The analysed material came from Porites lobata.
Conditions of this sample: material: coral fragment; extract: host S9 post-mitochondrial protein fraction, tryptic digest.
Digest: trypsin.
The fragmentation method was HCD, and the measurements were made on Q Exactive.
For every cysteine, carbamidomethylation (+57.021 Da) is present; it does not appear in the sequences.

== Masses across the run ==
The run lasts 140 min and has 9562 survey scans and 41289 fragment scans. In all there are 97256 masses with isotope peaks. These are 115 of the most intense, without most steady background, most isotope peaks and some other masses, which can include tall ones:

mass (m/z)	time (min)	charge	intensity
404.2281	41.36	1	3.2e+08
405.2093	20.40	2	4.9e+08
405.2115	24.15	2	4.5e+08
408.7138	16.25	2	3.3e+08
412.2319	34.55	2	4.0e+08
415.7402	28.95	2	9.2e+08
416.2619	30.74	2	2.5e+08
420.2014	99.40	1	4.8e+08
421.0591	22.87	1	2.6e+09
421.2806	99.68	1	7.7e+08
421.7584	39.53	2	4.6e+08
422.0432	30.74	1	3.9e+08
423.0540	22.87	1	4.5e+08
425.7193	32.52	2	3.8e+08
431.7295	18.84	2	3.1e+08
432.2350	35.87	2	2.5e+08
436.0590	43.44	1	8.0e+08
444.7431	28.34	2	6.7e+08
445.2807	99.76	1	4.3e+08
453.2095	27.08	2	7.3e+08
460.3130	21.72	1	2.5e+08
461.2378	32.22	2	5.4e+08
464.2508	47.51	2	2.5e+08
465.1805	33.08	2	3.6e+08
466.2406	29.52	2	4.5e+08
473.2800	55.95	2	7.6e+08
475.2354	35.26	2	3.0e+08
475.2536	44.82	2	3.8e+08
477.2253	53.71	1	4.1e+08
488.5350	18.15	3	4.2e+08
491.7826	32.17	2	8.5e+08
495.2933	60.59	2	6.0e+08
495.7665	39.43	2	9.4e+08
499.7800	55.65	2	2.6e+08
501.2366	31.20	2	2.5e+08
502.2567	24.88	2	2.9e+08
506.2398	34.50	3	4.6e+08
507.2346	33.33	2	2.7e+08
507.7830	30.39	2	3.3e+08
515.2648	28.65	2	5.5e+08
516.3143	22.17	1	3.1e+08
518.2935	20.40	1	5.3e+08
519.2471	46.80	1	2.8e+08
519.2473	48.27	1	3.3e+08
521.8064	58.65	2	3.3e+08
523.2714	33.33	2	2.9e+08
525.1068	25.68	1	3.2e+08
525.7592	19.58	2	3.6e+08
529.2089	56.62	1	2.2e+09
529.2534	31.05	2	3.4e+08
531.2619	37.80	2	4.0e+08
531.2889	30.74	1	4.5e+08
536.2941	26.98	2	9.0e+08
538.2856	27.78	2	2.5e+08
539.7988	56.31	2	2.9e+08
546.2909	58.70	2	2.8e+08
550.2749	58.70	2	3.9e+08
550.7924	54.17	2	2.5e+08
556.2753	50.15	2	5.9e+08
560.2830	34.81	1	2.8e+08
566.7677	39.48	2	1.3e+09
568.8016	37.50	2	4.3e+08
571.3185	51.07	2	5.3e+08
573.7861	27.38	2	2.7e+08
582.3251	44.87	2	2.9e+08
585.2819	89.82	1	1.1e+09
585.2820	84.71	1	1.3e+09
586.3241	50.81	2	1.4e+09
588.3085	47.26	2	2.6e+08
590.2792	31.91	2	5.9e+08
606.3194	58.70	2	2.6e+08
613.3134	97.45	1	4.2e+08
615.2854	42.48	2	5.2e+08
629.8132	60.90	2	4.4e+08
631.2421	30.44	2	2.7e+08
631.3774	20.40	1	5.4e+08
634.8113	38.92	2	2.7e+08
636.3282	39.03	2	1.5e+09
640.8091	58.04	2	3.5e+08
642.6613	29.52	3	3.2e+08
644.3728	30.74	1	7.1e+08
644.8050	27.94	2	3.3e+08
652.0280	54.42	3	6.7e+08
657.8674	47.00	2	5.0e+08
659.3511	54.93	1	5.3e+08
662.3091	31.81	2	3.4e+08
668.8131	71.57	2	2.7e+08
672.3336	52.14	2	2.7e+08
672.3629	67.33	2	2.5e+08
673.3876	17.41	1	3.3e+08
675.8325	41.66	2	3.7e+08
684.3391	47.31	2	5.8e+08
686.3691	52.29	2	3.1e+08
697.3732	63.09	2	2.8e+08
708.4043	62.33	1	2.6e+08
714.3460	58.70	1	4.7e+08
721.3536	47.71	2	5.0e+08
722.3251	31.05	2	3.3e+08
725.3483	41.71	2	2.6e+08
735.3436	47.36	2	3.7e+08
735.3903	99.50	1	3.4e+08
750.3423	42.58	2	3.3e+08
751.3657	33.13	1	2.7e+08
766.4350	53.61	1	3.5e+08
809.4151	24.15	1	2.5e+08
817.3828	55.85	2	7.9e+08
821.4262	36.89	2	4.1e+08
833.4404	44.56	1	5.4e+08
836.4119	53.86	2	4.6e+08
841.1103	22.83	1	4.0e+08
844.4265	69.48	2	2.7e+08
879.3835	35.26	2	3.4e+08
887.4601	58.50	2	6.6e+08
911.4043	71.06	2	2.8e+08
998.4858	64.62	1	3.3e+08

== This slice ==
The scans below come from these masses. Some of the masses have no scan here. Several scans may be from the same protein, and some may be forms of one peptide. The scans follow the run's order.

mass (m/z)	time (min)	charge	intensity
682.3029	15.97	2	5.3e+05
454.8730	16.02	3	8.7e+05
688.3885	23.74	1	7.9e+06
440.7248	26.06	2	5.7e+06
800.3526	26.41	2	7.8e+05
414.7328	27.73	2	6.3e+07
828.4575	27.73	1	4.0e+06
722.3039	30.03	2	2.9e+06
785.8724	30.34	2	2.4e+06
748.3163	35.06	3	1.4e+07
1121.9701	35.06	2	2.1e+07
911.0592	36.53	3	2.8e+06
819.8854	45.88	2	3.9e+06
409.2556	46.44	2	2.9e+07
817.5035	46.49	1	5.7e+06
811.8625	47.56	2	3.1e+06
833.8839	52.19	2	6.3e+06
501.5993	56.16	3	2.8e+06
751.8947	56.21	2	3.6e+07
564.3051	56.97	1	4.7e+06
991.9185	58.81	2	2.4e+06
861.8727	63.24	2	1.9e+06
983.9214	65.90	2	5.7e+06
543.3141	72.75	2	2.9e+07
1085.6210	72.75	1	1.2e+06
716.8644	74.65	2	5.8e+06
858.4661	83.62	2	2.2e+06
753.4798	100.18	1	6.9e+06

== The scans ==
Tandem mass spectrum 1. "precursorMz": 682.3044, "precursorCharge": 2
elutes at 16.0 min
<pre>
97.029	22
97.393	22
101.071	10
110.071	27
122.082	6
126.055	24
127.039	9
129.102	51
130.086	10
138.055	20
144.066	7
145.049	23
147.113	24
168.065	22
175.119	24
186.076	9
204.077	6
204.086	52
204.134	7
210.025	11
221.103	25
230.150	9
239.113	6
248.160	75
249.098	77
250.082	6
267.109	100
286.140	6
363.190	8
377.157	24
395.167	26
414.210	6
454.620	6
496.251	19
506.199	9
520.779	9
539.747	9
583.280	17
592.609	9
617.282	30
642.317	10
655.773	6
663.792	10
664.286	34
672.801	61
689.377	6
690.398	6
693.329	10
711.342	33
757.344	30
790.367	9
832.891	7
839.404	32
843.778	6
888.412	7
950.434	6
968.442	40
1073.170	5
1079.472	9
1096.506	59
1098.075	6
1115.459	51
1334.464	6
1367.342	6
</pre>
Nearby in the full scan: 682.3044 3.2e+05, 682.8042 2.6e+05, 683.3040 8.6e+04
Shortlist:
1) EHQEQQSGTYR at M+1, 0.99
Protein: arylamine N-acetyltransferase (PLOB_00042665, A0ABN8N3T0)
Identified fragments: 101.071 [immonium Q], 110.071 [immonium H], 175.119 [y1], 239.113 [a2], 249.098 [b2-H2O], 267.109 [b2], 377.157 [b3-H2O], 395.167 [b3], 496.251 [y4], 506.199 [b4-H2O], 539.747 [y9-H2O^2], 583.280 [y5], 617.282 [y10^2], 672.801 [precursor-H2O^2], 693.329 [y6-H2O], 711.342 [y6], 839.404 [y7], 950.434 [y8-H2O], 968.442 [y8], 1079.472 [y9-NH3], 1096.506 [y9]

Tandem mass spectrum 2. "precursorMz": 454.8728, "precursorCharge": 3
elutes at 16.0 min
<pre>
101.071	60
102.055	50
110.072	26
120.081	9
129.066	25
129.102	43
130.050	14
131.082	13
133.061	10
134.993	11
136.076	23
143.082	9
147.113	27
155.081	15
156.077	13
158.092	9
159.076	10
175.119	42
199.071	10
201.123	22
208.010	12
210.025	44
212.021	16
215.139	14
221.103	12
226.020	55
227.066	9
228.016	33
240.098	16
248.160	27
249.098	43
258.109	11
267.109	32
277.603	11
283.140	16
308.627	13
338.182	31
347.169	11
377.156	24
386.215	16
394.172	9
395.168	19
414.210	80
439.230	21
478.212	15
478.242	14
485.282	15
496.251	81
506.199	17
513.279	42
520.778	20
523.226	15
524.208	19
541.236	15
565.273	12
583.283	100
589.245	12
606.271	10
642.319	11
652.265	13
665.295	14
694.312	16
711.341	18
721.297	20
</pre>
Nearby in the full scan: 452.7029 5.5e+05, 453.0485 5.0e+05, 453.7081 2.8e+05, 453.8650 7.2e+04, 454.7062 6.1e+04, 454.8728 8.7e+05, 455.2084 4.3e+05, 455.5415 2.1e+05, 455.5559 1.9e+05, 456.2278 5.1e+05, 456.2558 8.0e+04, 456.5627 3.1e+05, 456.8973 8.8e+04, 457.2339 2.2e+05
Shortlist:
1) EHQEQQSGTYR, 0.99
Protein: arylamine N-acetyltransferase (PLOB_00042665, A0ABN8N3T0)
Identified fragments: 101.071 [immonium Q], 102.055 [a1], 110.072 [immonium H], 131.082 [int(GT-CO)], 136.076 [immonium Y], 158.092 [y1-NH3], 159.076 [int(GT)], 175.119 [y1], 240.098 [int(QE-H2O)], 249.098 [b2-H2O], 258.109 [int(QE)], 267.109 [b2], 283.140 [y5-H2O^2], 338.182 [y2], 347.169 [y6-H2O^2], 377.156 [b3-H2O], 395.168 [b3], 439.230 [y3], 478.242 [y4-H2O], 496.251 [y4], 506.199 [b4-H2O], 523.226 [int(HQEQ)], 524.208 [b4], 565.273 [y5-H2O], 583.283 [y5], 652.265 [b5], 694.312 [y6-NH3], 711.341 [y6]

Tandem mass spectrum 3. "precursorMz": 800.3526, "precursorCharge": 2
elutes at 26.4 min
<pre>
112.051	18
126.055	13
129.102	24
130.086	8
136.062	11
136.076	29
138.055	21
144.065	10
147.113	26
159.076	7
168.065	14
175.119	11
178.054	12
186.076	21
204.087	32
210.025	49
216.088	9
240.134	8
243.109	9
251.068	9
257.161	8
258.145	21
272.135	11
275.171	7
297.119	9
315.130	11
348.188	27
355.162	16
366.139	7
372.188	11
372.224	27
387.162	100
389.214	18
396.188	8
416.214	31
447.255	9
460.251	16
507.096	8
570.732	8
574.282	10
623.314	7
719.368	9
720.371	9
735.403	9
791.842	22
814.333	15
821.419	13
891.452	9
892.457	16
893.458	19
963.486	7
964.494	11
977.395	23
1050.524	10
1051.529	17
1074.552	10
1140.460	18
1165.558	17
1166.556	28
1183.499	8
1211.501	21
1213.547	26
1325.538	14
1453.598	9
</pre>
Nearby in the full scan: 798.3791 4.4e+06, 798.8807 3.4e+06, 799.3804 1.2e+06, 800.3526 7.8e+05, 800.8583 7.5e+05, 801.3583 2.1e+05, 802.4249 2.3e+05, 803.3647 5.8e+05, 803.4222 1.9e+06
Shortlist:
1) RDDPSNEYYANQK, 0.99
Protein: Histidine kinase/HSP90-like ATPase domain-containing protein (PLOB_00026159, A0ABN8NRC1)
Identified fragments: 129.102 [y1-H2O], 130.086 [y1-NH3], 136.076 [immonium Y], 147.113 [y1], 257.161 [y2-H2O], 258.145 [y2-NH3], 272.135 [b2], 275.171 [y2], 372.188 [y3-NH3], 387.162 [b3], 389.214 [y3], 460.251 [y4], 570.732 [b9^2], 623.314 [y5], 791.842 [precursor-NH3^2], 814.333 [b7], 977.395 [b8], 1140.460 [b9], 1183.499 [a10], 1211.501 [b10], 1213.547 [y10], 1325.538 [b11], 1453.598 [b12]

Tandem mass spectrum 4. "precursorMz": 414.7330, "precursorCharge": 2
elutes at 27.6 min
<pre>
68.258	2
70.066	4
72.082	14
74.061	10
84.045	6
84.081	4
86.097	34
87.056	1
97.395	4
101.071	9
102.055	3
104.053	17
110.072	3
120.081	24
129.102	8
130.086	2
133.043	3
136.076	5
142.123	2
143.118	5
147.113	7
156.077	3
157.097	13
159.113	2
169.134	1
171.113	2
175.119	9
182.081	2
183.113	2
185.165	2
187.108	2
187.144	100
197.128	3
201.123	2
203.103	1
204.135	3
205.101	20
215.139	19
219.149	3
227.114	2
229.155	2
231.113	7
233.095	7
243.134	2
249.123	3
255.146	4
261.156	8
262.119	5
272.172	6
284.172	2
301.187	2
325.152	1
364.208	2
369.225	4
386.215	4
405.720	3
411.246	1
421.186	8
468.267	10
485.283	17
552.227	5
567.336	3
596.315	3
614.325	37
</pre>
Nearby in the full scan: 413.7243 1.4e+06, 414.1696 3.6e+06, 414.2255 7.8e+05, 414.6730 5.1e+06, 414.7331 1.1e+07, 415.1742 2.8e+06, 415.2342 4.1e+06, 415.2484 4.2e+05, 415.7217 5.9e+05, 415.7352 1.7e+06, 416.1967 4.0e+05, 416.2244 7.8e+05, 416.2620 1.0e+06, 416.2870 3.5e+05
Shortlist:
1) TLEVNPR, 0.99
Protein: Histidine kinase/HSP90-like ATPase domain-containing protein (PLOB_00026159, A0ABN8NRC1)
Identified fragments: 70.066 [immonium P], 72.082 [immonium V], 74.061 [a1], 84.045 [immonium E-H2O], 86.097 [immonium L/I], 87.056 [immonium N], 102.055 [immonium E], 175.119 [y1], 187.144 [a2], 197.128 [b2-H2O], 215.139 [b2], 243.134 [int(LE)], 255.146 [y2-NH3], 272.172 [y2], 364.208 [y6^2], 386.215 [y3], 485.283 [y4], 596.315 [y5-H2O], 614.325 [y5]

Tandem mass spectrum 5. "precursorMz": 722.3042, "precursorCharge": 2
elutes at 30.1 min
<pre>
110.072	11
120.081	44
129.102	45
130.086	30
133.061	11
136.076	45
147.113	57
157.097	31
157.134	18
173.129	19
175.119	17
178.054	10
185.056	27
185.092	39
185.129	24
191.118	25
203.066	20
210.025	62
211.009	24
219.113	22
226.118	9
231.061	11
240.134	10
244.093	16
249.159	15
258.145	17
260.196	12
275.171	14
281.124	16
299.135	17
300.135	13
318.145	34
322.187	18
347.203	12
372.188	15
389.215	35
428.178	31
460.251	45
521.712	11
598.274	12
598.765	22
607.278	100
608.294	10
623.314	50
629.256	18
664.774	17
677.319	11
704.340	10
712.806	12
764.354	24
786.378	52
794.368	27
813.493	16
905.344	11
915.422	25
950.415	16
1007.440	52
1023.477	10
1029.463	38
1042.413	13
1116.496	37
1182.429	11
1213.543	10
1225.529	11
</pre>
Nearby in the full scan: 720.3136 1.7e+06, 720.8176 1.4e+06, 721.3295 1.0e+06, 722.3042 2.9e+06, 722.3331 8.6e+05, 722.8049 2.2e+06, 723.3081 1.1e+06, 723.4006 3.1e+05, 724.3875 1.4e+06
Against scan 3, this peptide measures about 156.10 Da lighter. The peaks in common include scan 3's y1, y2, y3, y4, y5 and y10. Moved by the same mass: scan 3's b3 to 231.061 (b2 here).
Shortlist:
1) DDPSNEYYANQK, 0.99
Protein: Histidine kinase/HSP90-like ATPase domain-containing protein (PLOB_00026159, A0ABN8NRC1)
Identified fragments: 129.102 [y1-H2O], 130.086 [y1-NH3], 136.076 [immonium Y], 147.113 [y1], 157.097 [int(PS-CO)], 185.092 [int(PS)], 203.066 [a2], 231.061 [b2], 244.093 [int(NE)], 258.145 [y2-NH3], 275.171 [y2], 281.124 [int(PSN-H2O)], 299.135 [int(PSN)], 372.188 [y3-NH3], 389.215 [y3], 428.178 [int(PSNE)], 460.251 [y4], 598.274 [y10-H2O^2], 598.765 [y10-NH3^2], 607.278 [y10^2], 623.314 [y5], 786.378 [y6], 915.422 [y7], 1029.463 [y8], 1116.496 [y9], 1213.543 [y10]
Further peaks fit a co-eluting peptide: FSTVGGESGSADTAR (2+), giving 175.119 [y1], 347.203 [y3], 677.319 [y7], 764.354 [y8], 950.415 [y10], 1007.440 [y11]

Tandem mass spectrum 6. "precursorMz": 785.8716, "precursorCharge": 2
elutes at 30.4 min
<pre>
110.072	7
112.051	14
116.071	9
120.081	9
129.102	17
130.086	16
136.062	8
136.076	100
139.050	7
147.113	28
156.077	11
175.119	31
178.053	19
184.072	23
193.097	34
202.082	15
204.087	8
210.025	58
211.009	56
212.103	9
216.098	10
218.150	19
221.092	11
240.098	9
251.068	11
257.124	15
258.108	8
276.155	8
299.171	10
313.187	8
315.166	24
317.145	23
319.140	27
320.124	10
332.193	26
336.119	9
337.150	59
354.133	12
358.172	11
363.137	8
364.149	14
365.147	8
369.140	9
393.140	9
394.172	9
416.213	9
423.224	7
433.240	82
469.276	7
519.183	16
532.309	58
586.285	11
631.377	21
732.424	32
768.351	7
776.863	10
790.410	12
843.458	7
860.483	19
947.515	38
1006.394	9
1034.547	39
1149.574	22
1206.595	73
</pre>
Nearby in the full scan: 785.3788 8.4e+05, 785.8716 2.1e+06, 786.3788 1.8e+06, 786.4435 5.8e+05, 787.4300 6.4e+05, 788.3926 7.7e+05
Shortlist:
1) GSGYGDSSQTVVTNAK, 0.99
Protein: Uncharacterized protein (PLOB_00048909, A0ABN8SGL8)
Identified fragments: 129.102 [y1-H2O], 130.086 [y1-NH3], 136.076 [immonium Y], 147.113 [y1], 184.072 [b3-H2O], 193.097 [int(GY-CO)], 202.082 [b3], 216.098 [int(SQ)], 218.150 [y2], 221.092 [int(GY)], 315.166 [y3-NH3], 317.145 [int(SQT)], 332.193 [y3], 336.119 [int(YGD)], 337.150 [a4], 365.147 [b4], 393.140 [int(GYGD)], 416.213 [y4-NH3], 433.240 [y4], 519.183 [b6-H2O], 532.309 [y5], 631.377 [y6], 732.424 [y7], 776.863 [precursor-H2O^2], 843.458 [y8-NH3], 860.483 [y8], 947.515 [y9], 1034.547 [y10], 1149.574 [y11], 1206.595 [y12]

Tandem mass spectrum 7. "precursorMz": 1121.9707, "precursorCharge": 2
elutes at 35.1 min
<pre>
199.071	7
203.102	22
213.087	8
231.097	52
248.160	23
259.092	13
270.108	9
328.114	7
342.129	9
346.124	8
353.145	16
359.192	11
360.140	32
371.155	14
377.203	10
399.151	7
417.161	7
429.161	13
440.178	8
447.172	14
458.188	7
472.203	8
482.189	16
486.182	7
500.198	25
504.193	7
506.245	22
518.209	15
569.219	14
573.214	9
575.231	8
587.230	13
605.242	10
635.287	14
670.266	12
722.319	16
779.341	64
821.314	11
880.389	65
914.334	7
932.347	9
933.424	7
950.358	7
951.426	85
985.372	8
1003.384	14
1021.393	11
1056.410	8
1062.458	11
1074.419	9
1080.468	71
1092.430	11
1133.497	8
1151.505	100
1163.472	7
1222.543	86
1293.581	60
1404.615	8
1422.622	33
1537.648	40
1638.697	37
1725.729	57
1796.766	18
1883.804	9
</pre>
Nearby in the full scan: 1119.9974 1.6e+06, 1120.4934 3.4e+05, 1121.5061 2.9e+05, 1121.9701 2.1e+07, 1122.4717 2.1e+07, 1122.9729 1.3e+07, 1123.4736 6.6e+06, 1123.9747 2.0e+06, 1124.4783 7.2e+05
Shortlist:
1) TEESASTDEAAAEATGSEEETK, 0.99
Protein: Histidine kinase/HSP90-like ATPase domain-containing protein (PLOB_00026159, A0ABN8NRC1)
Identified fragments: 203.102 [a2], 213.087 [b2-H2O], 231.097 [b2], 248.160 [y2], 259.092 [int(EE)], 328.114 [int(EES-H2O)], 342.129 [b3-H2O], 346.124 [int(EES)], 359.192 [y3-H2O], 360.140 [b3], 377.203 [y3], 417.161 [int(EESA)], 429.161 [b4-H2O], 447.172 [b4], 500.198 [b5-H2O], 506.245 [y4], 518.209 [b5], 587.230 [b6-H2O], 605.242 [b6], 635.287 [y5], 722.319 [y6], 779.341 [y7], 821.314 [b8], 880.389 [y8], 932.347 [b9-H2O], 950.358 [b9], 951.426 [y9], 1003.384 [b10-H2O], 1021.393 [b10], 1062.458 [y10-H2O], 1074.419 [b11-H2O], 1080.468 [y10], 1092.430 [b11], 1133.497 [y11-H2O], 1151.505 [y11], 1163.472 [b12], 1222.543 [y12], 1293.581 [y13], 1404.615 [y14-H2O], 1422.622 [y14], 1537.648 [y15], 1638.697 [y16], 1725.729 [y17], 1796.766 [y18], 1883.804 [y19]

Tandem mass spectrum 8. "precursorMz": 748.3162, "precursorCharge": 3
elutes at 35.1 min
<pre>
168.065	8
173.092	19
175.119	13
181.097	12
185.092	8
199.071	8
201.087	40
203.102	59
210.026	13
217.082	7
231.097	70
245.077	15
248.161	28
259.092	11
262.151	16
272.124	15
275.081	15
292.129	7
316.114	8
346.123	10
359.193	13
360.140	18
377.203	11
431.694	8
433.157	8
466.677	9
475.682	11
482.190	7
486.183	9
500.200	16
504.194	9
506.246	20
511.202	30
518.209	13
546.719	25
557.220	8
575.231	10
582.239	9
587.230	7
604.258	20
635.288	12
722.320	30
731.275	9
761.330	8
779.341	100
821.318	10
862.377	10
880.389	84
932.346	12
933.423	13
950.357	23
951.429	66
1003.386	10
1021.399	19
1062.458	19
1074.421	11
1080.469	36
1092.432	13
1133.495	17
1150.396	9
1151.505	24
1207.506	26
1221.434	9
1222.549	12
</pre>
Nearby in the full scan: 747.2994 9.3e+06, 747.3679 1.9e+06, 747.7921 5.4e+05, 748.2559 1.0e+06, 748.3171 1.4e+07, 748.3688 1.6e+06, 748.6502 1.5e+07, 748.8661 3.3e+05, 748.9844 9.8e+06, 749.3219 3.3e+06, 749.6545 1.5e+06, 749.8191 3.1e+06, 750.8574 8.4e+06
The same neutral mass as scan 7, at another charge and at about the same time. Shared peaks include that scan's y5, y6, y7, y8, y9, y10, y11 and y12.
Shortlist:
1) TEESASTDEAAAEATGSEEETK, 0.99
Protein: Histidine kinase/HSP90-like ATPase domain-containing protein (PLOB_00026159, A0ABN8NRC1)
Identified fragments: 173.092 [int(AT)], 199.071 [int(ES-H2O)], 201.087 [int(EA)], 203.102 [a2], 217.082 [int(ES)], 231.097 [b2], 245.077 [int(DE)], 248.161 [y2], 259.092 [int(EE)], 272.124 [int(EAA)], 316.114 [int(DEA)], 346.123 [int(EES)], 359.193 [y3-H2O], 360.140 [b3], 377.203 [y3], 431.694 [y8-H2O^2], 433.157 [int(STDE)], 500.200 [b5-H2O], 506.246 [y4], 518.209 [b5], 587.230 [b6-H2O], 635.288 [y5], 722.320 [y6], 761.330 [y7-H2O], 779.341 [y7], 821.318 [b8], 862.377 [y8-H2O], 880.389 [y8], 932.346 [b9-H2O], 933.423 [y9-H2O], 950.357 [b9], 951.429 [y9], 1003.386 [b10-H2O], 1021.399 [b10], 1062.458 [y10-H2O], 1074.421 [b11-H2O], 1080.469 [y10], 1092.432 [b11], 1133.495 [y11-H2O], 1151.505 [y11], 1222.549 [y12]

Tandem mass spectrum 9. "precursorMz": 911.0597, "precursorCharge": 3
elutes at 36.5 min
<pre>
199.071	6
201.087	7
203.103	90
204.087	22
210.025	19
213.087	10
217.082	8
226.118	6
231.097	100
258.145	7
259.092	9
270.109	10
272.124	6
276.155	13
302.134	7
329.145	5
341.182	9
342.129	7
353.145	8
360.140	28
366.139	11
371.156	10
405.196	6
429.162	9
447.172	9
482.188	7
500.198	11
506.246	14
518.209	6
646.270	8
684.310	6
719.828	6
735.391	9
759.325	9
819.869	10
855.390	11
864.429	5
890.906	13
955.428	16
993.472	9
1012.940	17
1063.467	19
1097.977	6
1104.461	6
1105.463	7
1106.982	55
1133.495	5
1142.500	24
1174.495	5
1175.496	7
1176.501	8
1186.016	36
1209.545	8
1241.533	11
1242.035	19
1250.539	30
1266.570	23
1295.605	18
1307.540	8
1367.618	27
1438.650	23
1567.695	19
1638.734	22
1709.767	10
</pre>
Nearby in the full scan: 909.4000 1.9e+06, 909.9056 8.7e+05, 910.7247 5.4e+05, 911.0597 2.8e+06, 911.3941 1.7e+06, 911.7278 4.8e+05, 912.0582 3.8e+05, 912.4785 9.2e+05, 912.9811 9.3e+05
Shortlist:
1) TEESASTDEAAAEATGSEEETKTEEK at M+1, 0.99
Protein: Histidine kinase/HSP90-like ATPase domain-containing protein (PLOB_00026159, A0ABN8NRC1)
Identified fragments: 199.071 [int(ES-H2O)], 201.087 [int(EA)], 203.103 [y3^2], 213.087 [b2-H2O], 217.082 [int(ES)], 231.097 [b2], 258.145 [y2-H2O], 259.092 [int(EE)], 272.124 [int(EAA)], 276.155 [y2], 302.134 [int(EAT)], 342.129 [b3-H2O], 360.140 [b3], 405.196 [y3], 429.162 [b4-H2O], 447.172 [b4], 500.198 [b5-H2O], 506.246 [y4], 518.209 [b5], 684.310 [y12^2], 719.828 [y13^2], 735.391 [y6], 819.869 [y15^2], 855.390 [y16^2], 864.429 [y7], 890.906 [y17^2], 955.428 [y18^2], 993.472 [y8], 1012.940 [y19^2], 1063.467 [y20^2], 1097.977 [y21-H2O^2], 1106.982 [y21^2], 1133.495 [y22-H2O^2], 1142.500 [y22^2], 1186.016 [y23^2], 1209.545 [y10], 1241.533 [y24-H2O^2], 1242.035 [y24-NH3^2], 1250.539 [y24^2], 1266.570 [y11], 1367.618 [y12], 1438.650 [y13], 1567.695 [y14], 1638.734 [y15], 1709.767 [y16]

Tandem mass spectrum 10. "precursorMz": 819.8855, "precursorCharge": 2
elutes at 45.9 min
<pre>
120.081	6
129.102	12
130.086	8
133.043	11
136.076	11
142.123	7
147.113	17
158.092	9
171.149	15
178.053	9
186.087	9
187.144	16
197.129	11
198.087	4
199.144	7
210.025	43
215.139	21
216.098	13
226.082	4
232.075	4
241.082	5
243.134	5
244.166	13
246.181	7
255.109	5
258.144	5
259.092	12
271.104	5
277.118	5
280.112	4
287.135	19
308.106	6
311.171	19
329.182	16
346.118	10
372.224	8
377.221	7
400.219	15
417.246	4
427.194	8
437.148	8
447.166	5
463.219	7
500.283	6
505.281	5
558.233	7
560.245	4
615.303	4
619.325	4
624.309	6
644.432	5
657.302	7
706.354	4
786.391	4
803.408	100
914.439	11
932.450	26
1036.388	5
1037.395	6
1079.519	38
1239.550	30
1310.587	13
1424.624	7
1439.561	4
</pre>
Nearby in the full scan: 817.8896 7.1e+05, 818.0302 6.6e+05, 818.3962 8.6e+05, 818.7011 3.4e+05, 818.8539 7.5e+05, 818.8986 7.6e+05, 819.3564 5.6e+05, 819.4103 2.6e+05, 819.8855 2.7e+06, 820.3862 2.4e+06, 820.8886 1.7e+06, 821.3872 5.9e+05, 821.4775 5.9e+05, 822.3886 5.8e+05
Shortlist:
1) ITNACFEPSNQMVK, 0.99
Protein: Tubulin alpha chain (PLOB_00027890, A0ABN8NTG4)
Identified fragments: 120.081 [immonium F], 129.102 [y1-H2O], 130.086 [y1-NH3], 133.043 [immonium C(cam)], 147.113 [y1], 158.092 [int(NA-CO)], 186.087 [int(NA)], 187.144 [a2], 197.129 [b2-H2O], 198.087 [int(TN-H2O)], 215.139 [b2], 216.098 [int(TN)], 232.075 [int(AC)], 246.181 [y2], 277.118 [int(FE)], 280.112 [int(CF-CO)], 287.135 [int(TNA)], 308.106 [int(CF)], 311.171 [b3-H2O], 329.182 [b3], 346.118 [int(NAC)], 372.224 [a4], 377.221 [y3], 400.219 [b4], 427.194 [int(PSNQ)], 437.148 [int(CFE)], 447.166 [int(TNAC)], 505.281 [y4], 558.233 [int(PSNQM)], 560.245 [b5], 619.325 [y5], 657.302 [int(PSNQMV)], 706.354 [y6], 803.408 [y7], 914.439 [y8-H2O], 932.450 [y8], 1079.519 [y9], 1239.550 [y10], 1310.587 [y11], 1424.624 [y12]

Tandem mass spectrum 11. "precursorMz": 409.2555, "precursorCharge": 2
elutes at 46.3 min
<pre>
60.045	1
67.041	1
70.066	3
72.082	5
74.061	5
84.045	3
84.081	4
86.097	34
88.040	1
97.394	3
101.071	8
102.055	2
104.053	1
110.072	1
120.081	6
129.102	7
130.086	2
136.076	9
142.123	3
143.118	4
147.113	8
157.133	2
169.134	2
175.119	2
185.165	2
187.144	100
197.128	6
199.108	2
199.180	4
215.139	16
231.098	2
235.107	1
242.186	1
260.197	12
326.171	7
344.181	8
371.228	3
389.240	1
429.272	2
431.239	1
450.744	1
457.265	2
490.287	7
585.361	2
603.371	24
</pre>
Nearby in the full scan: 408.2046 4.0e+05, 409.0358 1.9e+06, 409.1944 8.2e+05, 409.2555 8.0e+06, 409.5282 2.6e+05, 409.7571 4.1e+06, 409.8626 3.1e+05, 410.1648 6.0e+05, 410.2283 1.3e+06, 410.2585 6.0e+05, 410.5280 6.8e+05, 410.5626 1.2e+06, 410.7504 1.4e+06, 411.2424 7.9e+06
Shortlist:
1) TILTEIK, 0.98
Protein: UBC core domain-containing protein (PLOB_00004360, A0ABN8QBD5)
Identified fragments: 74.061 [a1], 84.045 [immonium E-H2O], 84.081 [immonium K-NH3], 86.097 [immonium L/I], 102.055 [immonium E], 129.102 [y1-H2O], 130.086 [y1-NH3], 147.113 [y1], 187.144 [a2], 197.128 [b2-H2O], 215.139 [b2], 231.098 [int(TE)], 242.186 [y2-H2O], 260.197 [y2], 326.171 [int(LTE-H2O)], 344.181 [int(LTE)], 371.228 [y3-H2O], 389.240 [y3], 429.272 [b4], 457.265 [int(ILTE)], 490.287 [y4], 585.361 [y5-H2O], 603.371 [y5]

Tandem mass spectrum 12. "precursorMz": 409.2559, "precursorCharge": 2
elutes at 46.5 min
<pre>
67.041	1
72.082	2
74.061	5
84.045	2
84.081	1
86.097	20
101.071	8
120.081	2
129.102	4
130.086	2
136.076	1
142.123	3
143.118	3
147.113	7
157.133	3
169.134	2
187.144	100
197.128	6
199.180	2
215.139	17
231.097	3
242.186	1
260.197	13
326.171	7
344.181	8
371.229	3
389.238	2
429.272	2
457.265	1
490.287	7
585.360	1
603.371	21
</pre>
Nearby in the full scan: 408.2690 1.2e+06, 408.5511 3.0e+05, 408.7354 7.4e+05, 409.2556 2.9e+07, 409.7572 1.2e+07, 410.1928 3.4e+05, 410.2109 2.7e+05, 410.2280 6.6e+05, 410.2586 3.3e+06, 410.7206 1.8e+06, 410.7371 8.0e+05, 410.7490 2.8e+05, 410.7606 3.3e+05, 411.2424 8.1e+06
The same precursor as scan 11 and at about the same time. Recurring here: scan 11's b2, b4, y1, y2, y3, y4 and y5.
Shortlist:
1) TILTEIK, 0.98
Protein: UBC core domain-containing protein (PLOB_00004360, A0ABN8QBD5)
Identified fragments: 74.061 [a1], 84.045 [immonium E-H2O], 84.081 [immonium K-NH3], 86.097 [immonium L/I], 129.102 [y1-H2O], 130.086 [y1-NH3], 147.113 [y1], 187.144 [a2], 197.128 [b2-H2O], 215.139 [b2], 231.097 [int(TE)], 242.186 [y2-H2O], 260.197 [y2], 326.171 [int(LTE-H2O)], 344.181 [int(LTE)], 371.229 [y3-H2O], 389.238 [y3], 429.272 [b4], 457.265 [int(ILTE)], 490.287 [y4], 585.360 [y5-H2O], 603.371 [y5]

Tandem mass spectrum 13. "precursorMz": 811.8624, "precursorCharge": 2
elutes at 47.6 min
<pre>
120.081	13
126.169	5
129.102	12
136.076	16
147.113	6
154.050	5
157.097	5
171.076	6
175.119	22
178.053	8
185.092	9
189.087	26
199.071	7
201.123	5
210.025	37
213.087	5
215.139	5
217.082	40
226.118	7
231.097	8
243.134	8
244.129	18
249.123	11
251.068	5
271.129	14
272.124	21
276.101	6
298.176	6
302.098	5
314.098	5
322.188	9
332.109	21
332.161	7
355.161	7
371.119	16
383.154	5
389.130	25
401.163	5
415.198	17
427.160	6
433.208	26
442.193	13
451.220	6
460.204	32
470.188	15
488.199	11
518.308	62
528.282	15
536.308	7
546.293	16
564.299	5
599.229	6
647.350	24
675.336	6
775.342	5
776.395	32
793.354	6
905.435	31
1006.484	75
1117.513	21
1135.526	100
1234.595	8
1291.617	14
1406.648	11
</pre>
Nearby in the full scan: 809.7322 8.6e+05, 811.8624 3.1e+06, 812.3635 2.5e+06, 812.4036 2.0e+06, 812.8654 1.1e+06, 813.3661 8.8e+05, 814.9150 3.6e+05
Shortlist:
1) SEDGVETEEEPVFR, 0.99
Protein: Dickkopf N-terminal cysteine-rich domain-containing protein (PLOB_00046103, A0ABN8PND2)
Identified fragments: 120.081 [immonium F], 129.102 [int(GV-CO)], 157.097 [int(GV)], 175.119 [y1], 189.087 [a2], 199.071 [b2-H2O], 213.087 [int(ET-H2O)], 217.082 [b2], 231.097 [int(ET)], 272.124 [int(DGV)], 302.098 [int(EDG)], 314.098 [b3-H2O], 322.188 [y2], 332.109 [b3], 371.119 [b4-H2O], 389.130 [b4], 460.204 [a5], 470.188 [b5-H2O], 488.199 [b5], 518.308 [y4], 599.229 [b6-H2O], 647.350 [y5], 776.395 [y6], 905.435 [y7], 1006.484 [y8], 1117.513 [y9-H2O], 1135.526 [y9], 1234.595 [y10], 1291.617 [y11], 1406.648 [y12]

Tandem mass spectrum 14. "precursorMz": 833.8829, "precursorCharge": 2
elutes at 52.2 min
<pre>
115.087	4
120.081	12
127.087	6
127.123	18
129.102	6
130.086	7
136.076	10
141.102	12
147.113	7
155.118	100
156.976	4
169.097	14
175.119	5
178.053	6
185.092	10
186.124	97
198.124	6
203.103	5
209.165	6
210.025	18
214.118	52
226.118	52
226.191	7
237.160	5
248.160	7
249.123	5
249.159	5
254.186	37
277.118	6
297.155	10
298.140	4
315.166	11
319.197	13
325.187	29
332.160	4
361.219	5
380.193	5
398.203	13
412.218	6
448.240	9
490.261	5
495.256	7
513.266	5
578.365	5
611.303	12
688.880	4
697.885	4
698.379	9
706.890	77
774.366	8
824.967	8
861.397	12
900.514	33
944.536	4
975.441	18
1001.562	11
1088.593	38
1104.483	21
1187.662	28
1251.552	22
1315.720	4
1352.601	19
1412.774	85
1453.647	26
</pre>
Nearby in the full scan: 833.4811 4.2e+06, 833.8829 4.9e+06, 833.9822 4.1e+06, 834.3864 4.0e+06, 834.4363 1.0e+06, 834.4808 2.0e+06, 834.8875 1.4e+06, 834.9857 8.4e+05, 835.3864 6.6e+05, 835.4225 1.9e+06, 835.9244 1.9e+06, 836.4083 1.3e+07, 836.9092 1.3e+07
Shortlist:
1) NVTTFENSYYEATK, 0.99
Protein: Guanine nucleotide-binding protein subunit alpha (PLOB_00025228, A0ABN8MS48)
Identified fragments: 120.081 [immonium F], 129.102 [y1-H2O], 130.086 [y1-NH3], 136.076 [immonium Y], 147.113 [y1], 186.124 [a2], 214.118 [b2], 248.160 [y2], 297.155 [b3-H2O], 298.140 [b3-NH3], 315.166 [b3], 319.197 [y3], 398.203 [b4-H2O], 448.240 [y4], 611.303 [y5], 774.366 [y6], 861.397 [y7], 975.441 [y8], 1104.483 [y9], 1251.552 [y10], 1352.601 [y11], 1453.647 [y12]

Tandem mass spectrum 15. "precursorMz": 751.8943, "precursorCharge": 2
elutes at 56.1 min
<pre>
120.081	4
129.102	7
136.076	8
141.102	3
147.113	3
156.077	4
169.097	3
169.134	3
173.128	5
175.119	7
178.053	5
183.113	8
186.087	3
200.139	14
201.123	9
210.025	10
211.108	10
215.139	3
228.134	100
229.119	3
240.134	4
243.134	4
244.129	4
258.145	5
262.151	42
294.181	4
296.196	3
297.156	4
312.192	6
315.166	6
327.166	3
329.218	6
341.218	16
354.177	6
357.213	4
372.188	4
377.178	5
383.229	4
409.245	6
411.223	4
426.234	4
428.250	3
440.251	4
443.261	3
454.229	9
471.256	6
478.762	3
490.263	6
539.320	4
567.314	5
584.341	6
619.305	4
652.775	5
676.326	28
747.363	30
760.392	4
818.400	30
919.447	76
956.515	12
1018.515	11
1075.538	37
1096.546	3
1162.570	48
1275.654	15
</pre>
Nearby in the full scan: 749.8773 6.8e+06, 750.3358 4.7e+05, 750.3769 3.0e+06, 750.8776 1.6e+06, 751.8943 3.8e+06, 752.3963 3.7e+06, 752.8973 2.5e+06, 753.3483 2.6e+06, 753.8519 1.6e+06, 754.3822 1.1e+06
Shortlist:
1) INLSGVTAAGELDSR, 0.99
Protein: UBC core domain-containing protein (PLOB_00004360, A0ABN8QBD5)
Identified fragments: 173.128 [int(LS-CO)], 175.119 [y1], 183.113 [int(LS-H2O)], 200.139 [a2], 201.123 [int(LS)], 211.108 [b2-NH3], 215.139 [int(EL-CO)], 228.134 [b2], 229.119 [int(LD)], 240.134 [int(LSG-H2O)], 243.134 [int(EL)], 244.129 [int(SGV)], 258.145 [int(LSG)], 262.151 [y2], 297.156 [int(NLS-H2O)], 315.166 [int(NLS)], 341.218 [b3], 357.213 [int(LSGV)], 372.188 [int(NLSG)], 377.178 [y3], 411.223 [b4-NH3], 428.250 [b4], 490.263 [y4], 567.314 [b6-NH3], 584.341 [b6], 619.305 [y5], 676.326 [y6], 747.363 [y7], 818.400 [y8], 919.447 [y9], 1018.515 [y10], 1075.538 [y11], 1162.570 [y12], 1275.654 [y13]

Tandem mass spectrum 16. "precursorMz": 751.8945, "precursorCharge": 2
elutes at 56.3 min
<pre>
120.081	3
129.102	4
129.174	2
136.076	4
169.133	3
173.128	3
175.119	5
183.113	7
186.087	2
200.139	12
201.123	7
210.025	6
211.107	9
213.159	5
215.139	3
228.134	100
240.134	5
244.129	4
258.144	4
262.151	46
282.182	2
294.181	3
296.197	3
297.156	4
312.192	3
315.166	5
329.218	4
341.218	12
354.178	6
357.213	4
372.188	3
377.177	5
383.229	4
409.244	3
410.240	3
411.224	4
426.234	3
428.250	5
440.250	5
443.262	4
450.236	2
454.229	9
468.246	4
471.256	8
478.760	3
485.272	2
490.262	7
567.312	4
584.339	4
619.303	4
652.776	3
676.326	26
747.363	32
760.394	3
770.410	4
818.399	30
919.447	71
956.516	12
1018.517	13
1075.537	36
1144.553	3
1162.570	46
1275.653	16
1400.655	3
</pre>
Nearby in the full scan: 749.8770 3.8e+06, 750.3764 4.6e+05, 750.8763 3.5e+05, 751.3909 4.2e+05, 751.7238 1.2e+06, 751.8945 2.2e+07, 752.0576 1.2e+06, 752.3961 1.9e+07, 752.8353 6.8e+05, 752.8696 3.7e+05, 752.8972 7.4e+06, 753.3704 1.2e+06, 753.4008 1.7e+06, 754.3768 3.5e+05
The same precursor as scan 15 and at about the same time. Recurring here: that scan's y6, y7, y8, y9, y10, y11, y12 and y13.
Shortlist:
1) INLSGVTAAGELDSR, 0.99
Protein: UBC core domain-containing protein (PLOB_00004360, A0ABN8QBD5)
Identified fragments: 173.128 [int(LS-CO)], 175.119 [y1], 183.113 [int(LS-H2O)], 200.139 [a2], 201.123 [int(LS)], 211.107 [b2-NH3], 228.134 [b2], 240.134 [int(LSG-H2O)], 244.129 [int(SGV)], 258.144 [int(LSG)], 262.151 [y2], 297.156 [int(NLS-H2O)], 315.166 [int(NLS)], 341.218 [b3], 357.213 [int(LSGV)], 372.188 [int(NLSG)], 377.177 [y3], 410.240 [b4-H2O], 411.224 [b4-NH3], 428.250 [b4], 468.246 [b5-NH3], 485.272 [b5], 490.262 [y4], 567.312 [b6-NH3], 584.339 [b6], 619.303 [y5], 676.326 [y6], 747.363 [y7], 818.399 [y8], 919.447 [y9], 1018.517 [y10], 1075.537 [y11], 1144.553 [y12-H2O], 1162.570 [y12], 1275.653 [y13]

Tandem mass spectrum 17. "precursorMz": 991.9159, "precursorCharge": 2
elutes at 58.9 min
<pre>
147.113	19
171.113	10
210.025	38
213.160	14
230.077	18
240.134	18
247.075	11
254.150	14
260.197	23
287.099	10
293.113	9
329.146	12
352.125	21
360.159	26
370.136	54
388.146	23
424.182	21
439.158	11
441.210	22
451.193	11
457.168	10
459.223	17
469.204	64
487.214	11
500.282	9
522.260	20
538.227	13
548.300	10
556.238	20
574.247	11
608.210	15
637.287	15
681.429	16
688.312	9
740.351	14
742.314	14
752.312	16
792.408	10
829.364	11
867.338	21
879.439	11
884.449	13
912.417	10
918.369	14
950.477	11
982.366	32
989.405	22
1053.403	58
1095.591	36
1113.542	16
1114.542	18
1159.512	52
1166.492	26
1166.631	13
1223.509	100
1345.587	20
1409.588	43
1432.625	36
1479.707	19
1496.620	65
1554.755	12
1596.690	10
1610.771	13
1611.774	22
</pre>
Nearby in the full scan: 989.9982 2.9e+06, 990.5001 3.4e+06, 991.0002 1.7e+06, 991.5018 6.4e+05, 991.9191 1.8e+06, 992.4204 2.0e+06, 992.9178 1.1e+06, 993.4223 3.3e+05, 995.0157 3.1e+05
Shortlist:
1) GGDGTVSWGLADDDDM[Oxidation]DLK, 0.99
Protein: UBC core domain-containing protein (PLOB_00004360, A0ABN8QBD5)
Identified fragments: 147.113 [y1], 171.113 [int(GL)], 230.077 [b3], 260.197 [y2], 287.099 [b4], 370.136 [b5-H2O], 388.146 [b5], 459.223 [a6], 469.204 [b6-H2O], 487.214 [b6], 522.260 [y4], 556.238 [b7-H2O], 574.247 [b7], 637.287 [y5], 688.312 [y6-CH4SO], 742.314 [b8-H2O], 752.312 [y6], 867.338 [y7], 912.417 [b10-H2O], 918.369 [y8-CH4SO], 982.366 [y8], 989.405 [y9-CH4SO], 1053.403 [y9], 1159.512 [y11-CH4SO], 1166.492 [y10], 1223.509 [y11], 1345.587 [y12-CH4SO], 1409.588 [y12], 1432.625 [y13-CH4SO], 1496.620 [y13]

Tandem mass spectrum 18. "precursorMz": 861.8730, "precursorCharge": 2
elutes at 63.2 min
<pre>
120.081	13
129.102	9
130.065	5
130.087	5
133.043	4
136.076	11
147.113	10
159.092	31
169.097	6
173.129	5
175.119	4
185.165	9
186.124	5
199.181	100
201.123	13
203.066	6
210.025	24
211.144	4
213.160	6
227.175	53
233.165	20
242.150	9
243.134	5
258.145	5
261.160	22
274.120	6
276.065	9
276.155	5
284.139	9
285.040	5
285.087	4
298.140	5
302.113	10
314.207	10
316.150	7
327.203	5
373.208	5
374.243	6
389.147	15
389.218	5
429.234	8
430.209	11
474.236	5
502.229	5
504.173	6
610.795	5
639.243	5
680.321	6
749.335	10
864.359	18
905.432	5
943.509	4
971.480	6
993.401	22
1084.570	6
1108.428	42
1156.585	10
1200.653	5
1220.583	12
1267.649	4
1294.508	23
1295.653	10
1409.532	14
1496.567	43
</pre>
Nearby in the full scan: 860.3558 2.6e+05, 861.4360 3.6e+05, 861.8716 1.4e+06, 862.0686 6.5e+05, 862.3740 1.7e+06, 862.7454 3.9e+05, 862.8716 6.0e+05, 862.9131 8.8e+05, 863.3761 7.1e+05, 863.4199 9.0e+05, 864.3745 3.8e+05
Shortlist: none found

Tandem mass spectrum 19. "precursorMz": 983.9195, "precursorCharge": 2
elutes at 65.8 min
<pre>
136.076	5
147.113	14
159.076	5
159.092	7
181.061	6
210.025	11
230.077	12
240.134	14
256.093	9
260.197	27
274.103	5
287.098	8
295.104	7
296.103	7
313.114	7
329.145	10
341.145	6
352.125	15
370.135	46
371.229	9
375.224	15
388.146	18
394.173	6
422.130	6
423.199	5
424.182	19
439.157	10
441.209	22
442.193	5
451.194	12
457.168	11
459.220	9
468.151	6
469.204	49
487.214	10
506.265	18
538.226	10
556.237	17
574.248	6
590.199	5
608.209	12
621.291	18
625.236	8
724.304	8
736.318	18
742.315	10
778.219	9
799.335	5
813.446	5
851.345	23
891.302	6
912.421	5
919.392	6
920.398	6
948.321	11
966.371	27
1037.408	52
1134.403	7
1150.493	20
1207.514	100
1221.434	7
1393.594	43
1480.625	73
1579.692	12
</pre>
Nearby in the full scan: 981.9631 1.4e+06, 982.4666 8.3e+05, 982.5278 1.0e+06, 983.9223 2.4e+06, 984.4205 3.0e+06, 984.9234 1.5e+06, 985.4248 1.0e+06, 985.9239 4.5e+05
Relative to scan 17, this peptide measures about 15.99 Da lighter. Shared peaks include scan 17's b3, b4, b5, b6, b7, y1 and y2. Moved by the same mass: scan 17's y4 to 506.265, y5 to 621.291, y6 to 736.318, y7 to 851.345, y8 to 966.371.
Shortlist:
1) GGDGTVSWGLADDDDMDLK, 0.99
Protein: UBC core domain-containing protein (PLOB_00004360, A0ABN8QBD5)
Identified fragments: 147.113 [y1], 159.076 [int(GT)], 159.092 [immonium W], 230.077 [b3], 256.093 [int(DGT-H2O)], 260.197 [y2], 274.103 [int(DGT)], 287.098 [b4], 370.135 [b5-H2O], 375.224 [y3], 388.146 [b5], 459.220 [a6], 469.204 [b6-H2O], 487.214 [b6], 506.265 [y4], 556.237 [b7-H2O], 574.248 [b7], 621.291 [y5], 736.318 [y6], 742.315 [b8-H2O], 799.335 [b9-H2O], 851.345 [y7], 912.421 [b10-H2O], 966.371 [y8], 1037.408 [y9], 1150.493 [y10], 1207.514 [y11], 1393.594 [y12], 1480.625 [y13], 1579.692 [y14]

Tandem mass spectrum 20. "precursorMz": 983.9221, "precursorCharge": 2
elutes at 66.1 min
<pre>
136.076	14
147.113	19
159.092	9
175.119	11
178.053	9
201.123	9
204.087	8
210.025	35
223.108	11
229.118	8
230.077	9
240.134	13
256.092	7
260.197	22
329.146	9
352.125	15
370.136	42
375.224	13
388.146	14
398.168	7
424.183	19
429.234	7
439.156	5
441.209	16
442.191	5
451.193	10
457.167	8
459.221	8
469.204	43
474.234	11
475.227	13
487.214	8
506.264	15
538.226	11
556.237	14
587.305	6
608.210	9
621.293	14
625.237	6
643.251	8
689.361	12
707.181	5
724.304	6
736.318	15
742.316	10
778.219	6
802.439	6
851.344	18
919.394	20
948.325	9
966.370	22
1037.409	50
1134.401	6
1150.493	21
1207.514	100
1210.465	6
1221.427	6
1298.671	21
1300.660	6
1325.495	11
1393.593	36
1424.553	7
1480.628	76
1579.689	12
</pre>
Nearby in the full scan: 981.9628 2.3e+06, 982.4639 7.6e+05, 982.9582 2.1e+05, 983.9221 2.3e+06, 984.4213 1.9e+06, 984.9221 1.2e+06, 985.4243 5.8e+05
The same precursor as scan 19 and at about the same time. Recurring here: scan 19's y7, y8, y9, y10, y11, y12, y13 and y14.
Shortlist:
1) GGDGTVSWGLADDDDMDLK, 0.99
Protein: UBC core domain-containing protein (PLOB_00004360, A0ABN8QBD5)
Identified fragments: 147.113 [y1], 159.092 [immonium W], 201.123 [int(TV)], 229.118 [int(DL)], 230.077 [b3], 260.197 [y2], 370.136 [b5-H2O], 375.224 [y3], 388.146 [b5], 459.221 [a6], 469.204 [b6-H2O], 474.234 [int(TVSW)], 487.214 [b6], 506.264 [y4], 556.237 [b7-H2O], 621.293 [y5], 736.318 [y6], 742.316 [b8-H2O], 851.344 [y7], 966.370 [y8], 1037.409 [y9], 1150.493 [y10], 1207.514 [y11], 1393.593 [y12], 1480.628 [y13], 1579.689 [y14]

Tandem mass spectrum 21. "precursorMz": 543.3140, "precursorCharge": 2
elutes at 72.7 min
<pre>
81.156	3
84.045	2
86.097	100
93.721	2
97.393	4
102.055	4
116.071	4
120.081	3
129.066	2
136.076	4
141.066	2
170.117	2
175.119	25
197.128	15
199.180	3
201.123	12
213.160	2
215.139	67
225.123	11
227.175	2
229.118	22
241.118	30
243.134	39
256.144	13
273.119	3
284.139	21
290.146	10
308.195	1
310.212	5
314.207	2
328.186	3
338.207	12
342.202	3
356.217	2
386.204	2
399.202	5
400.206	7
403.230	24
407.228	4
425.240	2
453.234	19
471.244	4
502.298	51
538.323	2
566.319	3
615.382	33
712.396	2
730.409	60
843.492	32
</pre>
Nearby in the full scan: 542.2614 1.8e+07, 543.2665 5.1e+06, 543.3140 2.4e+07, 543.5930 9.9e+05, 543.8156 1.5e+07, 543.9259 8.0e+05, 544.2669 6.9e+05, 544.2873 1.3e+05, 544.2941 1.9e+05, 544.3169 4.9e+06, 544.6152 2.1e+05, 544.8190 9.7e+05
Shortlist:
1) ELIDIVLDR, 0.99
Protein: Tubulin alpha chain (PLOB_00027890, A0ABN8NTG4)
Identified fragments: 84.045 [immonium E-H2O], 86.097 [immonium L/I], 102.055 [a1], 175.119 [y1], 199.180 [int(LI-CO)], 201.123 [int(ID-CO)], 213.160 [int(IV)], 215.139 [a2], 225.123 [b2-H2O], 227.175 [int(LI)], 229.118 [int(ID)], 243.134 [b2], 273.119 [y2-NH3], 290.146 [y2], 308.195 [y5^2], 328.186 [int(DIV)], 338.207 [b3-H2O], 342.202 [int(LID)], 356.217 [b3], 386.204 [y3-NH3], 403.230 [y3], 453.234 [b4-H2O], 471.244 [b4], 502.298 [y4], 566.319 [b5-H2O], 615.382 [y5], 712.396 [y6-H2O], 730.409 [y6], 843.492 [y7]

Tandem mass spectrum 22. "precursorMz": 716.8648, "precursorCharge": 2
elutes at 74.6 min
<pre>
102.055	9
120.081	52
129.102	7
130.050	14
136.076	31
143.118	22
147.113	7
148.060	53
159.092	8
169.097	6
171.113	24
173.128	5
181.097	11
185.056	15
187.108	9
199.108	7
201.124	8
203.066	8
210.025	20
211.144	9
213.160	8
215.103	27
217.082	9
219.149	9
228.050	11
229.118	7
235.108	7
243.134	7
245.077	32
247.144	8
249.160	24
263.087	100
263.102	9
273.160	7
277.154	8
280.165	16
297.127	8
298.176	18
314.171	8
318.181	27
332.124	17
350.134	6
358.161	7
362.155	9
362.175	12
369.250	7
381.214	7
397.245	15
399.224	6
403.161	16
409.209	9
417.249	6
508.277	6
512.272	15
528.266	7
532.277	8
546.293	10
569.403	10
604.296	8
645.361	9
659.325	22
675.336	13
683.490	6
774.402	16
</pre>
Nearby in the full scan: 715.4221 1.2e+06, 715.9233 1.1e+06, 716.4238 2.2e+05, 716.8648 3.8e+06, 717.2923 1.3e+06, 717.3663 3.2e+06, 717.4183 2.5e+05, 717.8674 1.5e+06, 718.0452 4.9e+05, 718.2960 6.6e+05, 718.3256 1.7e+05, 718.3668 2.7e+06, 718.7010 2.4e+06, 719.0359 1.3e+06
Shortlist:
1) AVFVDLEPTVVDE, 0.99
Protein: Tubulin alpha chain (PLOB_00027890, A0ABN8NTG4)
Identified fragments: 102.055 [immonium E], 120.081 [immonium F], 130.050 [y1-H2O], 143.118 [a2], 148.060 [y1], 171.113 [b2], 173.128 [int(TV-CO)], 181.097 [int(PT-H2O)], 187.108 [int(VD-CO)], 199.108 [int(PT)], 201.124 [int(TV)], 215.103 [int(VD)], 219.149 [int(VF-CO)], 229.118 [int(DL)], 243.134 [int(LE)], 245.077 [y2-H2O], 247.144 [int(VF)], 263.087 [y2], 280.165 [int(PTV-H2O)], 298.176 [int(PTV)], 314.171 [int(VVD)], 318.181 [b3], 358.161 [int(DLE)], 362.155 [y3], 397.245 [int(PTVV)], 417.249 [b4], 512.272 [int(PTVVD)], 532.277 [b5], 645.361 [b6], 659.325 [y6], 774.402 [b7]

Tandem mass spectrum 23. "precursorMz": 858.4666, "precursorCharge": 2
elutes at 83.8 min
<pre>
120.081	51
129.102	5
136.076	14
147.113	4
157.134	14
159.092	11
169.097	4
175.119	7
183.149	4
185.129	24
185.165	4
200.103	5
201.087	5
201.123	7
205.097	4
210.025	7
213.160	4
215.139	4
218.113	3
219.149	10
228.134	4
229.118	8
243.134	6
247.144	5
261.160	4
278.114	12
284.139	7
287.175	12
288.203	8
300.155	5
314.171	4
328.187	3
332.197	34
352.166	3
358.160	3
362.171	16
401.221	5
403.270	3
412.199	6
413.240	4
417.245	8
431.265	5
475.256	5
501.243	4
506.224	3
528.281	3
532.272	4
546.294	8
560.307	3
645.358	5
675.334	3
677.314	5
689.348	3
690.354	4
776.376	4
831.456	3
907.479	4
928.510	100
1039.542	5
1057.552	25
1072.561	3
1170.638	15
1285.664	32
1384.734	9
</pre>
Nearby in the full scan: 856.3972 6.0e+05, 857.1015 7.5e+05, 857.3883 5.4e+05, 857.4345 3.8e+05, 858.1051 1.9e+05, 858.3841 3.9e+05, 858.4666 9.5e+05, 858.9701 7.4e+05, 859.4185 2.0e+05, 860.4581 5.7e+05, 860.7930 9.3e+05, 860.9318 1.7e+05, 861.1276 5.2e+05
Shortlist:
1) ALFVDLEPSVIDEIR, 0.99
Protein: a variant or close relative of Tubulin alpha chain (PLOB_00027890, A0ABN8NTG4)
Identified fragments: 120.081 [immonium F], 157.134 [a2], 175.119 [y1], 185.129 [b2], 185.165 [int(VI-CO)], 201.123 [int(DL-CO)], 213.160 [int(VI)], 215.139 [int(LE-CO)], 219.149 [int(FV-CO)], 229.118 [int(DL)], 243.134 [int(LE)], 247.144 [int(FV)], 261.160 [int(LF)], 288.203 [y2], 328.187 [int(VDL)], 332.197 [b3], 358.160 [int(DLE)], 362.171 [int(FVD)], 403.270 [a4], 417.245 [y3], 431.265 [b4], 475.256 [int(LFVD)], 528.281 [b5-H2O], 532.272 [y4], 546.294 [b5], 645.358 [y5], 831.456 [y7], 928.510 [y8], 1039.542 [y9-H2O], 1057.552 [y9], 1170.638 [y10], 1285.664 [y11], 1384.734 [y12]

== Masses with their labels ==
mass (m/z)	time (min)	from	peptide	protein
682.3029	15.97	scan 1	EHQEQQSGTYR at M+1	arylamine N-acetyltransferase (A0ABN8N3T0)
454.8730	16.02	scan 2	EHQEQQSGTYR	arylamine N-acetyltransferase (A0ABN8N3T0)
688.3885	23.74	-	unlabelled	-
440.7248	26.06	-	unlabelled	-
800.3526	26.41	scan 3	RDDPSNEYYANQK	Histidine kinase/HSP90-like ATPase domain-containing protein (A0ABN8NRC1)
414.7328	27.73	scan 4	TLEVNPR	Histidine kinase/HSP90-like ATPase domain-containing protein (A0ABN8NRC1)
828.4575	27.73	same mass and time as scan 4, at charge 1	TLEVNPR	Histidine kinase/HSP90-like ATPase domain-containing protein (A0ABN8NRC1)
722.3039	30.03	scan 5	DDPSNEYYANQK	Histidine kinase/HSP90-like ATPase domain-containing protein (A0ABN8NRC1)
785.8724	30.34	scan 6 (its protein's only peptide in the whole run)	GSGYGDSSQTVVTNAK	Uncharacterized protein (A0ABN8SGL8) (rests on one peptide)
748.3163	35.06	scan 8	TEESASTDEAAAEATGSEEETK	Histidine kinase/HSP90-like ATPase domain-containing protein (A0ABN8NRC1)
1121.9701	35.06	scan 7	TEESASTDEAAAEATGSEEETK	Histidine kinase/HSP90-like ATPase domain-containing protein (A0ABN8NRC1)
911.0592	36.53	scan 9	TEESASTDEAAAEATGSEEETKTEEK at M+1	Histidine kinase/HSP90-like ATPase domain-containing protein (A0ABN8NRC1)
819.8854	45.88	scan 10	ITNACFEPSNQMVK	Tubulin alpha chain (A0ABN8NTG4)
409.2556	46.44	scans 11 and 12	TILTEIK	UBC core domain-containing protein (A0ABN8QBD5)
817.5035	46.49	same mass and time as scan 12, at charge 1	TILTEIK	UBC core domain-containing protein (A0ABN8QBD5)
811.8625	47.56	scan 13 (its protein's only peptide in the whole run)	SEDGVETEEEPVFR	Dickkopf N-terminal cysteine-rich domain-containing protein (A0ABN8PND2) (rests on one peptide)
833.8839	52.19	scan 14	NVTTFENSYYEATK	Guanine nucleotide-binding protein subunit alpha (A0ABN8MS48)
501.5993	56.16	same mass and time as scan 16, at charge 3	INLSGVTAAGELDSR	UBC core domain-containing protein (A0ABN8QBD5)
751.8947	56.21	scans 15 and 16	INLSGVTAAGELDSR	UBC core domain-containing protein (A0ABN8QBD5)
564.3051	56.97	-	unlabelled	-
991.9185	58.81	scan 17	GGDGTVSWGLADDDDM[Oxidation]DLK	UBC core domain-containing protein (A0ABN8QBD5)
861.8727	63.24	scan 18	unlabelled	-
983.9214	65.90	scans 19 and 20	GGDGTVSWGLADDDDMDLK	UBC core domain-containing protein (A0ABN8QBD5)
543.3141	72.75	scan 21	ELIDIVLDR	Tubulin alpha chain (A0ABN8NTG4)
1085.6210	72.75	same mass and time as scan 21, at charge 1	ELIDIVLDR	Tubulin alpha chain (A0ABN8NTG4)
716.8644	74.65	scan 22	AVFVDLEPTVVDE	Tubulin alpha chain (A0ABN8NTG4)
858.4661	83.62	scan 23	ALFVDLEPSVIDEIR	a variant or close relative of Tubulin alpha chain (A0ABN8NTG4)
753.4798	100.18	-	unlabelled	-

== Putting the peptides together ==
- Scans 3, 4, 5, 7, 8 and 9: 5 peptides of Histidine kinase/HSP90-like ATPase domain-containing protein (PLOB_00026159, A0ABN8NRC1). These scans cover residues 748-760, 762-768 and 864-889 of its 896 residues.
- Scans 10, 21, 22 and 23: 4 peptides of Tubulin alpha chain (PLOB_00027890, A0ABN8NTG4) or of its close relatives.
- Scans 11, 12, 15, 16, 17, 19 and 20: 3 peptides of UBC core domain-containing protein (PLOB_00004360, A0ABN8QBD5). These scans cover residues 20-38, 80-94 and 110-116 of its 137 residues.